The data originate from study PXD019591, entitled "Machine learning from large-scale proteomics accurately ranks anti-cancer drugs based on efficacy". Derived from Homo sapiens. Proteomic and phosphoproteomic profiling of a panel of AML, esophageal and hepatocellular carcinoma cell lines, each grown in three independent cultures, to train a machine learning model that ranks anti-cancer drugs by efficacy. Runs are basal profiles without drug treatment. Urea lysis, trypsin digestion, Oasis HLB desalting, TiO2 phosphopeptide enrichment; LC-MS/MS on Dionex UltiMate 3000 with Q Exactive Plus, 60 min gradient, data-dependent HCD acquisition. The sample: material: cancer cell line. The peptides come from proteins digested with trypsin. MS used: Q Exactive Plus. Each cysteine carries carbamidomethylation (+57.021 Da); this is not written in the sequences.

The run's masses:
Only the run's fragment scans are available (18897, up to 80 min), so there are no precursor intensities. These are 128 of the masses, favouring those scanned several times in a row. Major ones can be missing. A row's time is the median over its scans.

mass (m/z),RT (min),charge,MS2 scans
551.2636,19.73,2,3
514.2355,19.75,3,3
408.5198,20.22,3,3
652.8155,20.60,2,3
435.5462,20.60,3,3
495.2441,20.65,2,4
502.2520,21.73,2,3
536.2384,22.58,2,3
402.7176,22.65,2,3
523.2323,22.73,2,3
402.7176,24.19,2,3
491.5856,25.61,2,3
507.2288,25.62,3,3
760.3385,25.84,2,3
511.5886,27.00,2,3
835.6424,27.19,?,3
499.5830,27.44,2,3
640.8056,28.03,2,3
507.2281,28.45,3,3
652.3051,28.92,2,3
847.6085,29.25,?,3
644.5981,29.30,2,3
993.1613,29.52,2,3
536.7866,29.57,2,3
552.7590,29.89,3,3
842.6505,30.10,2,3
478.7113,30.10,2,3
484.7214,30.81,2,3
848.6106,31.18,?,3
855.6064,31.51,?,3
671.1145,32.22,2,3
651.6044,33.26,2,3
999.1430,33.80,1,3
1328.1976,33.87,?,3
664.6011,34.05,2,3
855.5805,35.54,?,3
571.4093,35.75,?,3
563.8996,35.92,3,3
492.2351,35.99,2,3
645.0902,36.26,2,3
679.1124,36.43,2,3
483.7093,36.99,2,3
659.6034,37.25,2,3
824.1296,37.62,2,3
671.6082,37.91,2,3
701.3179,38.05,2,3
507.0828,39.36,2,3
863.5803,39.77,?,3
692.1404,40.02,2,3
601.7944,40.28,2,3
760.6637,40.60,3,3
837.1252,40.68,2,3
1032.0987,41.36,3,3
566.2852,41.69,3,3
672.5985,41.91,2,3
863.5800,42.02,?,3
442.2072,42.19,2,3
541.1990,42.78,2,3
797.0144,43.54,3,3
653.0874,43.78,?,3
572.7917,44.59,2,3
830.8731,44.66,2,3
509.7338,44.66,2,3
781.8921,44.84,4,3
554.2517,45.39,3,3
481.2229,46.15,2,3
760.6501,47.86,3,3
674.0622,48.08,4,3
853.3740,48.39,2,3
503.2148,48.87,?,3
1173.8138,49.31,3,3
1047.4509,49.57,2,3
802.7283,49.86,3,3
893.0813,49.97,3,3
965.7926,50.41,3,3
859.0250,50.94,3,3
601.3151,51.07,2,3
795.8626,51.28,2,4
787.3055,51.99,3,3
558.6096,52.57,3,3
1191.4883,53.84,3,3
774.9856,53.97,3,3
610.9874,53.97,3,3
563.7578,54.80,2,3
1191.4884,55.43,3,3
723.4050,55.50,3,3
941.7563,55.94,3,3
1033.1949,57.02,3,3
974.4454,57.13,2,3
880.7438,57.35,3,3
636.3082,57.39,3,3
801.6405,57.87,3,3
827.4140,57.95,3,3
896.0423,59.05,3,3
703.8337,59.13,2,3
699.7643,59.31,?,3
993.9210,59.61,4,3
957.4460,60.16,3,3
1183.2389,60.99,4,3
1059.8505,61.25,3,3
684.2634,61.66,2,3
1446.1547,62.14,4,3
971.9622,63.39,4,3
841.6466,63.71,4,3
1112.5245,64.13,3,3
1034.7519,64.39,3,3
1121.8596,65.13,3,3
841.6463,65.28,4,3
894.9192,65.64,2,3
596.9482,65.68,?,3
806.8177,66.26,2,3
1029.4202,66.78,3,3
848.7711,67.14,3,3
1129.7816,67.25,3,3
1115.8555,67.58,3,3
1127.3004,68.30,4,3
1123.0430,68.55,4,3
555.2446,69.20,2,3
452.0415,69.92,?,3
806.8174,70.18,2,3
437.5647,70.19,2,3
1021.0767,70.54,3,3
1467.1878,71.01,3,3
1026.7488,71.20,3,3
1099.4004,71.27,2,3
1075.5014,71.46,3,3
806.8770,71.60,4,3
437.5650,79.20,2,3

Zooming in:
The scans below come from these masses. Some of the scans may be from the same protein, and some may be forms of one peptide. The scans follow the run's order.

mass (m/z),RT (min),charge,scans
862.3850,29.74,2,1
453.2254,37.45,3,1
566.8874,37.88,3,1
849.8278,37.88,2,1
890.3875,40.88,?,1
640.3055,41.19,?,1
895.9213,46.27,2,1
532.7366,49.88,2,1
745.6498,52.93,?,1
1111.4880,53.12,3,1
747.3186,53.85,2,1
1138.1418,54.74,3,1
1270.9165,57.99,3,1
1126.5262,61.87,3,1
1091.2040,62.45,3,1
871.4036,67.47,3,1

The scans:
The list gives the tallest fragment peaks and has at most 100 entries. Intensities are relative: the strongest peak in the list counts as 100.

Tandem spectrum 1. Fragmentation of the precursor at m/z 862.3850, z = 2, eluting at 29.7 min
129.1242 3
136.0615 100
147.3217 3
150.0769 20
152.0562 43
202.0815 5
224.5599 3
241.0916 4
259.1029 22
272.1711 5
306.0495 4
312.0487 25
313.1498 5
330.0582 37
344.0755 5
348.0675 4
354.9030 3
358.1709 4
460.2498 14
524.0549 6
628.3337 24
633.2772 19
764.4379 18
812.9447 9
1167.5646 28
Annotation:
  460.2498 y4
  628.3337 y6 +PA
  633.2772 y12++
  202.0815 b2 +SN
  259.1029 b3 +G
  358.1709 b4 +V
  1167.5646 y12-H3PO4
  241.0916 b3-H2O
Match: SNGVTPGTQSS(+79.97)PAPSTR (confidence 0.70); SNGVTPGTQS(+79.97)SPAPSTR (confidence 0.15); SNGVTPGT(+79.97)QSSPAPSTR (confidence 0.05)
The site of the modification is ambiguous.
Source protein: Synaptotagmin-like protein 5 (SYTL5, Q8TDW5)

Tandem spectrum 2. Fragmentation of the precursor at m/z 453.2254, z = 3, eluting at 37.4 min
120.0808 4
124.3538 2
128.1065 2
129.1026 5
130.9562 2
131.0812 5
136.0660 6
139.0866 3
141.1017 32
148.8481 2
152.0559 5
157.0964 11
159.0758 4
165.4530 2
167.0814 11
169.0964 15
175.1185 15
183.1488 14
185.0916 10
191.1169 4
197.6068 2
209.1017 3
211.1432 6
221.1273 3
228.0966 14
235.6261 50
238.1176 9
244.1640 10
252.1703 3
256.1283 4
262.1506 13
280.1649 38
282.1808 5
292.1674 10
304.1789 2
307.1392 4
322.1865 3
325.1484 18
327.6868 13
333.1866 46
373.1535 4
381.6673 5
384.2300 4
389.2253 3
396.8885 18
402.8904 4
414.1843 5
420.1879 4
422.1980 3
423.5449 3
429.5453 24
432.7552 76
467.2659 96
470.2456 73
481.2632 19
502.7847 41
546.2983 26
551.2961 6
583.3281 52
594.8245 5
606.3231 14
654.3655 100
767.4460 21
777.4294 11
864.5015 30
Annotation:
  175.1185 y1 +R
  262.1506 y2 +S
  333.1866 y3 +A
  470.2456 y4 +H
  235.6261 y4++
  583.3281 y5 +L
  292.1674 y5++
  654.3655 y6 +A
  327.6868 y6++
  767.4460 y7 +L
  384.2300 y7++
  864.5015 y8 +P
  432.7552 y8++
  429.5453 y12+++
  169.0964 b2 +AP
  256.1283 b3 +S
  467.2659 y9-H3PO4++
  502.7847 y10-H3PO4++
  546.2983 y11-H3PO4++
  594.8245 y12-H3PO4++
  238.1176 b3-H2O
  606.3231 b7-H3PO4
  141.1017 a2
  131.0812 int. SA-CO
  157.0964 int. PS-CO
  159.0758 int. SA
  167.0814 int. PS-H2O
  183.1488 int. PL-CO
  185.0916 int. PS
  209.1017 int. HA
  211.1432 int. PL
  282.1808 int. PLA
  322.1865 int. ALH
Match: APSAS(+79.97)PLALHASR (confidence 0.99)
Source protein: MICAL-like protein 1 (MICALL1, Q8N3F8)

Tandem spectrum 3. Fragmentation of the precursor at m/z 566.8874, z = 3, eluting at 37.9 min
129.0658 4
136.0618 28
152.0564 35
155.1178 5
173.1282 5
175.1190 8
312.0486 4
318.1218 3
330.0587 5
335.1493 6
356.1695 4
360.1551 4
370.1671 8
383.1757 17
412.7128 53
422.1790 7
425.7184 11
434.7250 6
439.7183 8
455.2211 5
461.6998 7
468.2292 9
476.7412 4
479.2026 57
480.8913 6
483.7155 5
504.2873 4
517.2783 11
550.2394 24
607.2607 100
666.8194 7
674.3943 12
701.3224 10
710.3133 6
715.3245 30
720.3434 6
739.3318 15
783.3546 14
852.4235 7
Annotation:
  175.1190 y1 +R
  335.1493 y2 +C
  422.1790 y3 +S
  479.2026 y4 +G
  550.2394 y5 +A
  607.2607 y6 +G
  720.3434 y7 +L
  318.1218 y2-NH3
  666.8194 y13-H3PO4++
Match: TS(+79.97)CRLS(+79.97)GGLGAGSCR (confidence 0.55); T(+79.97)SCRLS(+79.97)GGLGAGSCR (confidence 0.30); T(+79.97)S(+79.97)CRLSGGLGAGSCR (confidence 0.10)
The site of the modification is ambiguous.
Source protein: Keratin, type I cytoskeletal 17 (KRT17, Q04695) (or a close relative), a common contaminant

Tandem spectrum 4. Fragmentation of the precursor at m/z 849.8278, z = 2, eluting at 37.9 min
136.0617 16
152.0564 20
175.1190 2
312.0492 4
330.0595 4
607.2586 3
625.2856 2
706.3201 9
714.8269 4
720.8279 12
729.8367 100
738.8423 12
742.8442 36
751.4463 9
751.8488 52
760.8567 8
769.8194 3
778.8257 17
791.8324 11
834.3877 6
Annotation:
  175.1190 y1 +R
  607.2586 y6
  834.3877 y9 +GGL
Match: TS(+79.97)CRLS(+79.97)GGLGAGSCR (confidence 0.30); T(+79.97)SCRLS(+79.97)GGLGAGSCR (confidence 0.20); T(+79.97)S(+79.97)CRLSGGLGAGSCR (confidence 0.10)
The site of the modification is ambiguous.
Source protein: Keratin, type I cytoskeletal 17 (KRT17, Q04695) (or a close relative), a common contaminant, if the peptide is right

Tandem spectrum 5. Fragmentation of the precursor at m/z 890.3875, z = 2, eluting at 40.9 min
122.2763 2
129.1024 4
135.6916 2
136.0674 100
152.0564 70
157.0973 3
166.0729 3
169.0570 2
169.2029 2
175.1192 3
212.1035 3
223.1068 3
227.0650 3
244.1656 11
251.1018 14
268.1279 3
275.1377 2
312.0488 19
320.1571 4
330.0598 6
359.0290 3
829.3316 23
Annotation:
  244.1656 y2 +PK
  829.3316 y7
  157.0973 b2 +GV
  320.1571 b3 +Y
  129.1024 a2
Match: GVYSSTNELTTDST(+79.97)PK (confidence 0.50); GVYSSTNELTTDS(+79.97)TPK (confidence 0.20); GVYSSTNELTT(+79.97)DSTPK (confidence 0.05); GVYSSTNELT(+79.97)TDSTPK (confidence 0.05)
The site of the modification is ambiguous.
Source protein: NEDD4-binding protein 1 (N4BP1, O75113)

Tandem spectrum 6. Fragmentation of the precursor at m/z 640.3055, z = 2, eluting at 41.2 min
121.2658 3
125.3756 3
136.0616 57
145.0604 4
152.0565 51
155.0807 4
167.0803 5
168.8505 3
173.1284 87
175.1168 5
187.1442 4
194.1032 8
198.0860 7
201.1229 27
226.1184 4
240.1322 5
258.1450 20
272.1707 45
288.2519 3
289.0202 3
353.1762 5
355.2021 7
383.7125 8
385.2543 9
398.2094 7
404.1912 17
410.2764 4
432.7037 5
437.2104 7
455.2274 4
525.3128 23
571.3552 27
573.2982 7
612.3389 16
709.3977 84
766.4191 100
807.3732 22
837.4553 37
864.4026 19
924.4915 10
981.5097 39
Annotation:
  175.1168 y1 +R
  272.1707 y2 +P
  385.2543 y3 +L
  807.3732 y7
  404.1912 y7++
  864.4026 y8 +G
  432.7037 y8++
  201.1229 b2 +SL
  258.1450 b3 +G
  525.3128 y5-H3PO4
  612.3389 y6-H3PO4
  709.3977 y7-H3PO4
  355.2021 y7-H3PO4++
  766.4191 y8-H3PO4
  383.7125 y8-H3PO4++
  837.4553 y9-H3PO4
  924.4915 y10-H3PO4
  981.5097 y11-H3PO4
  240.1322 b3-H2O
  455.2274 b6-H2O
  173.1284 a2
  145.0604 int. GS
  155.0807 int. GP
  226.1184 int. AGP
Match: SLGSAGPSGT(+79.97)LPR (confidence 0.80); SLGSAGPS(+79.97)GTLPR (confidence 0.15)
The site of the modification is ambiguous.
Source protein: RelA-associated inhibitor (PPP1R13L, Q8WUF5)

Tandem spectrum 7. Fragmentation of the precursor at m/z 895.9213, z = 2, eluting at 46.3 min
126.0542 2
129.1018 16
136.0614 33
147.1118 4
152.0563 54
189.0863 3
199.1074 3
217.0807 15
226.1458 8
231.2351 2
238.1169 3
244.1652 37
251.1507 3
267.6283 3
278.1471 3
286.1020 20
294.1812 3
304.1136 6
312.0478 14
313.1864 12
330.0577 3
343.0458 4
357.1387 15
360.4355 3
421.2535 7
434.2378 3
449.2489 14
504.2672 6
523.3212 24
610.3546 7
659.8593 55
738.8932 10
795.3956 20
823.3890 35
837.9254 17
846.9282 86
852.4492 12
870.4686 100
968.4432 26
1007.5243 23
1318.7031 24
Annotation:
  147.1118 y1 +K
  244.1652 y2 +P
  968.4432 y8
  217.0807 b2 +SE
  304.1136 b3 +S
  823.3890 b8
  129.1018 y1-H2O
  313.1864 y3-H3PO4
  523.3212 y5-H3PO4
  610.3546 y6-H3PO4
  870.4686 y8-H3PO4
  1007.5243 y9-H3PO4
  504.2672 y9-H3PO4++
  1318.7031 y12-H3PO4
  659.8593 y12-H3PO4++
  738.8932 y14-H3PO4++
  286.1020 b3-H2O
  357.1387 b4-H2O
  189.0863 a2
  795.3956 a8
  846.9282 precursor-H3PO4++
  199.1074 int. PT
  251.1507 int. LH
  449.2489 int. PTLH
Match: SESAPTLHPYSPLS(+79.97)PK (confidence 0.95)
Source protein: RelA-associated inhibitor (PPP1R13L, Q8WUF5)

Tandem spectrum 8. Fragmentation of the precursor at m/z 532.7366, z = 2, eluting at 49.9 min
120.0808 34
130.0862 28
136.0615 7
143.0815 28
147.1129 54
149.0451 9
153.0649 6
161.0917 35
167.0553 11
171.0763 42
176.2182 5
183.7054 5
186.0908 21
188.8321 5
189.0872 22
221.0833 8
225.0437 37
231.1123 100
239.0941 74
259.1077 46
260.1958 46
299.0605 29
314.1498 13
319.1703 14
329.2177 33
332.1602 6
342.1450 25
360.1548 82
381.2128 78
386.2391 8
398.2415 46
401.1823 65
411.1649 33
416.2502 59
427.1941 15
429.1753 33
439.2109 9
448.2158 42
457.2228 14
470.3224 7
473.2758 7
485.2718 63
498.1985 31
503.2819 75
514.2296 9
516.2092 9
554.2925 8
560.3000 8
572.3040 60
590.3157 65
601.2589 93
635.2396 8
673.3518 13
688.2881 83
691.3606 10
Annotation:
  147.1129 y1 +K
  260.1958 y2 +I
  427.1941 y3 +S(+79.97)
  514.2296 y4 +S
  601.2589 y5 +S
  688.2881 y6 +S
  130.0862 y1-NH3
  329.2177 y3-H3PO4
  416.2502 y4-H3PO4
  503.2819 y5-H3PO4
  590.3157 y6-H3PO4
  691.3606 y7-H3PO4
  259.1077 b2-NH3
  360.1548 b3-NH3
  161.0917 int. TS-CO
  171.0763 int. TS-H2O
  189.0872 int. TS
  120.0808 Imm-F
Match: QFTSSSS(+79.97)IK (confidence 0.95)
Source protein: Keratin, type I cytoskeletal 17 (KRT17, Q04695) (or a close relative), a common contaminant

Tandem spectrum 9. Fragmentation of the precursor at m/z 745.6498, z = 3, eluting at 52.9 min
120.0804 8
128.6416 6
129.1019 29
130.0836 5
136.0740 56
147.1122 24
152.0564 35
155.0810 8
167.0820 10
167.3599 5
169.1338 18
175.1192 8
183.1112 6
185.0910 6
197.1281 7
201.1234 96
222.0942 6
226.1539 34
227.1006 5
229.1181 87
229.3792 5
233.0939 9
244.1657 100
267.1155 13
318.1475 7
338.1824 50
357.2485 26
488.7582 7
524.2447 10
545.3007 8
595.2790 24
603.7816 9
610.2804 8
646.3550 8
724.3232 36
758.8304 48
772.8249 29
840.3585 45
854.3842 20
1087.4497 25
Annotation:
  175.1192 y1 +R
  338.1824 y2 +Y
  524.2447 y4 +AD
  595.2790 y5 +A
  724.3232 y6 +E
  155.0810 b2 +GP
  854.3842 b9
  1087.4497 y9-H3PO4
  610.2804 b7-H2O
  226.1539 a3
  136.0740 Imm-Y
Match: GPVSGTEPEPVYS(+79.97)MEAADYR (confidence 0.85)
Source protein: Src substrate cortactin (CTTN, Q14247)

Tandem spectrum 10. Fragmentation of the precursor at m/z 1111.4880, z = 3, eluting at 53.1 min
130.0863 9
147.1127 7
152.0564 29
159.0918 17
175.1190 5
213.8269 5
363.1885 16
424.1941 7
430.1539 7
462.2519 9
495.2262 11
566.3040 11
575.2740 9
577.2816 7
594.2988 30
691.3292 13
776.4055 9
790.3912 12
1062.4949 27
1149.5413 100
Annotation:
  147.1127 y1 +K
  363.1885 y3 +SE
  462.2519 y4 +V
  577.2816 y5 +D
  691.3292 y6 +N
  790.3912 y7 +V
  1149.5413 y10 +PDF
  575.2740 y10++
  424.1941 b5
  495.2262 b6 +A
  594.2988 b7 +V
  130.0863 y1-NH3
  776.4055 b9-H2O
  566.3040 a7
  430.1539 int. AQDD
  159.0918 Imm-W
Match: ASAGHAVSIAQDDAGADDWETDPDFVNDVSEK (confidence 0.90)
Source protein: Src substrate cortactin (CTTN, Q14247)

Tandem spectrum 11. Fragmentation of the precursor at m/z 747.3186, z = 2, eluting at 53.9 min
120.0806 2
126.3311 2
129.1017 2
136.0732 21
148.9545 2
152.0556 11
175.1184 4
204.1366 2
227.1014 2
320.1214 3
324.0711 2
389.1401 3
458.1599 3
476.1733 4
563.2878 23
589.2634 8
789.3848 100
Annotation:
  175.1184 y1 +R
  563.2878 y5
  789.3848 y7 +PE
  320.1214 b3-H3PO4
  227.1014 int. PE
  120.0806 Imm-F
  136.0732 Imm-Y
Match: YSS(+79.97)SSIPEPFGSR (confidence 0.25); YSSSS(+79.97)IPEPFGSR (confidence 0.20); YS(+79.97)SSSIPEPFGSR (confidence 0.15); YSSS(+79.97)SIPEPFGSR (confidence 0.15)
The site of the modification is ambiguous.
Source protein: RelA-associated inhibitor (PPP1R13L, Q8WUF5), if the peptide is right

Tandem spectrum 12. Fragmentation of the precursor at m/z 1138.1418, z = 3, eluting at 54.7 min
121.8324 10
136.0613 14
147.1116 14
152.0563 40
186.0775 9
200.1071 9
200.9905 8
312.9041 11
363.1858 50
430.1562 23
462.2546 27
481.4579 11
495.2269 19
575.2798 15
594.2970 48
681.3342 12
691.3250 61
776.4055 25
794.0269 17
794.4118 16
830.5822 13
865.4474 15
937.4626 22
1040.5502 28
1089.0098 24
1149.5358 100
Relative to scan 10, this peptide measures about 79.96 Da heavier. Recurring here: that scan's b6, b7, y1, y3, y4, y6, y10 and y10++.
Annotation:
  147.1116 y1 +K
  363.1858 y3 +SE
  462.2546 y4 +V
  691.3250 y6 +ND
  937.4626 y8 +FV
  1149.5358 y10 +PD
  575.2798 y10++
  495.2269 b6
  594.2970 b7 +V
  681.3342 b8 +S
  794.4118 b9 +I
  865.4474 b10 +A
  776.4055 b9-H2O
  430.1562 int. AQDD
Match: ASAGHAVSIAQDDAGADDWET(+79.97)DPDFVNDVSEK (confidence 0.90)
Source protein: Src substrate cortactin (CTTN, Q14247)

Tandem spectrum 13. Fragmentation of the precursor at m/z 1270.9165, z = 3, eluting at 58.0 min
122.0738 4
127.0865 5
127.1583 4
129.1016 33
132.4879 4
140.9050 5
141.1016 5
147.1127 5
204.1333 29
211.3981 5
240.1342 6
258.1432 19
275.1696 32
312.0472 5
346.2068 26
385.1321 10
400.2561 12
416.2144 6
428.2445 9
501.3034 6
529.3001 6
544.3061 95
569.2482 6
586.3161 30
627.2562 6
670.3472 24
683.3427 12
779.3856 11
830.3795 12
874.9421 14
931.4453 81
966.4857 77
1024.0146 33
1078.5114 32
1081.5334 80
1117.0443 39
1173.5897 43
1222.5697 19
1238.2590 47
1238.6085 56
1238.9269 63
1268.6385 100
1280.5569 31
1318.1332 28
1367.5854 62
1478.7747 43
Annotation:
  147.1127 y1 +K
  204.1333 y2 +G
  275.1696 y3 +A
  346.2068 y4 +A
  544.3061 y6 +PT
  258.1432 b2 +KE
  428.2445 b4 +GI
  529.3001 b5 +T
  586.3161 b6 +G
  966.4857 b10
  1268.6385 b13 +SSK
  1478.7747 b15 +PI
  1024.0146 b21++
  1081.5334 b22++ +D
  1117.0443 b23++ +A
  1173.5897 b24++ +L
  1318.1332 b27++ +SSD
  129.1016 y1-H2O
  670.3472 y8-H3PO4
  830.3795 y9-H3PO4
  1280.5569 y13-H3PO4
  1367.5854 y14-H3PO4
  240.1342 b2-H2O
  400.2561 a4
  501.3034 a5
  1238.2590 precursor-H3PO4+++
  385.1321 int. GPDD
  627.2562 int. PDDAID
Match: KEGITGPPADSSKPIGPDDAIDALSSDFTCGS(+79.97)PTAAGK (confidence 0.99)
Source protein: Calpastatin (CAST, P20810)

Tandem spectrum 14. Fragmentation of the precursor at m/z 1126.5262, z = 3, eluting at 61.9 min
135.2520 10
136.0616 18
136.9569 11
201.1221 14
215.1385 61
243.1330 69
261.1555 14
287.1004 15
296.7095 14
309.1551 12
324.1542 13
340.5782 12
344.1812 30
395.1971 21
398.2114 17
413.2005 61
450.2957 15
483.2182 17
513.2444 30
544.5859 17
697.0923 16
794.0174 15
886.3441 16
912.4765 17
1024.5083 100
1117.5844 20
Annotation:
  261.1555 y2 +NK
  398.2114 y3 +H
  513.2444 y4 +D
  1024.5083 y9
  243.1330 b2 +IE
  344.1812 b3 +T
  413.2005 b4-H2O
  215.1385 a2
  201.1221 int. SI
Match: IETSIGQSTVIIDLTEDS(+79.97)NEQPDSLVDHNK (confidence 0.20); IETSIGQS(+79.97)TVIIDLTEDSNEQPDSLVDHNK (confidence 0.15); IETSIGQSTVIIDLT(+79.97)EDSNEQPDSLVDHNK (confidence 0.10); IETSIGQST(+79.97)VIIDLTEDSNEQPDSLVDHNK (confidence 0.10)
The site of the modification is ambiguous.
Source protein: Chromatin assembly factor 1 subunit A (CHAF1A, Q13111), if the peptide is right

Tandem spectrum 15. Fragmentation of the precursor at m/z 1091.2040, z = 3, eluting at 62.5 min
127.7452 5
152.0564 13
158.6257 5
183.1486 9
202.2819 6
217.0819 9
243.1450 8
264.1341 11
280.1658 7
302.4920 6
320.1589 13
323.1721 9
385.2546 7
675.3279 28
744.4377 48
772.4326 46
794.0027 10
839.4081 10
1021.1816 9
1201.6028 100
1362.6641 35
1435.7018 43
Annotation: none
Match: unknown

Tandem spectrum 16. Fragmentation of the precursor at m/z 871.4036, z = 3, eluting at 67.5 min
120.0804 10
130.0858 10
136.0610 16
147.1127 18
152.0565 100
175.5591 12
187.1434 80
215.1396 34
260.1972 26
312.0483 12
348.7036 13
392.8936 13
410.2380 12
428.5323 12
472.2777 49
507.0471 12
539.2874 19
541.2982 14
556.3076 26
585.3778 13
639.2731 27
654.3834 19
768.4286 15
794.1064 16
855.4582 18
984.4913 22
Annotation:
  147.1127 y1 +K
  260.1972 y2 +I
  472.2777 y4 +PD
  639.2731 y5 +S(+79.97)
  215.1396 b2 +TL
  556.3076 b6
  855.4582 b9 +IAD
  130.0858 y1-NH3
  541.2982 y5-H3PO4
  654.3834 y6-H3PO4
  768.4286 y7-H3PO4
  984.4913 y9-H3PO4
  539.2874 b6-NH3
  187.1434 a2
Match: TLAGNVIADLSDSSADSENLS(+79.97)PDIK (confidence 0.90)
Source protein: NEDD4-binding protein 1 (N4BP1, O75113)

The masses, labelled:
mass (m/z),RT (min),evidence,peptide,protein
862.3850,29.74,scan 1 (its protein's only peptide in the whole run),SNGVTPGTQSS(+79.97)PAPSTR (site uncertain),SYTL5 (rests on one peptide)
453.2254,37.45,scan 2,APSAS(+79.97)PLALHASR,MICALL1
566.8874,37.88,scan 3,TS(+79.97)CRLS(+79.97)GGLGAGSCR (site uncertain),"KRT17 (or a close relative), a contaminant"
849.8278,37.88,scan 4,TS(+79.97)CRLS(+79.97)GGLGAGSCR (only a guess),"KRT17 (or a close relative), a contaminant, if the peptide is right"
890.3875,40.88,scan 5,GVYSSTNELTTDST(+79.97)PK (site uncertain),N4BP1
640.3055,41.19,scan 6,SLGSAGPSGT(+79.97)LPR (site uncertain),PPP1R13L
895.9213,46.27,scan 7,SESAPTLHPYSPLS(+79.97)PK,PPP1R13L
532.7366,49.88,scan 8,QFTSSSS(+79.97)IK,"KRT17 (or a close relative), a contaminant"
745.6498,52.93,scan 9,GPVSGTEPEPVYS(+79.97)MEAADYR,CTTN
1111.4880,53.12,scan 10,ASAGHAVSIAQDDAGADDWETDPDFVNDVSEK,CTTN
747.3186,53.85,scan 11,YSS(+79.97)SSIPEPFGSR (only a guess),"PPP1R13L, if the peptide is right"
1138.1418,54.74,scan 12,ASAGHAVSIAQDDAGADDWET(+79.97)DPDFVNDVSEK,CTTN
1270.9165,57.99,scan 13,KEGITGPPADSSKPIGPDDAIDALSSDFTCGS(+79.97)PTAAGK,CAST
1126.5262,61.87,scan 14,IETSIGQSTVIIDLTEDS(+79.97)NEQPDSLVDHNK (only a guess),"CHAF1A, if the peptide is right"
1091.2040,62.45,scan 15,unlabelled,-
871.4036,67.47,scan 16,TLAGNVIADLSDSSADSENLS(+79.97)PDIK,N4BP1

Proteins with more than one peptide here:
- Scans 3 and 8: 2 peptides of Keratin, type I cytoskeletal 17 (KRT17, Q04695), a common contaminant. These scans cover residues 7-15 and 27-41 of its 432 residues. Scan 4 may belong here too.
- Scans 5 and 16: 2 peptides of NEDD4-binding protein 1 (N4BP1, O75113). These scans cover residues 315-339 and 413-428 of its 896 residues.
- Scans 6 and 7: 2 peptides of RelA-associated inhibitor (PPP1R13L, Q8WUF5). These scans cover residues 100-115 and 332-344 of its 828 residues. Scan 11 may belong here too.
- Scans 9, 10 and 12: 2 peptides of Src substrate cortactin (CTTN, Q14247). These scans cover residues 4-35 and 435-454 of its 550 residues.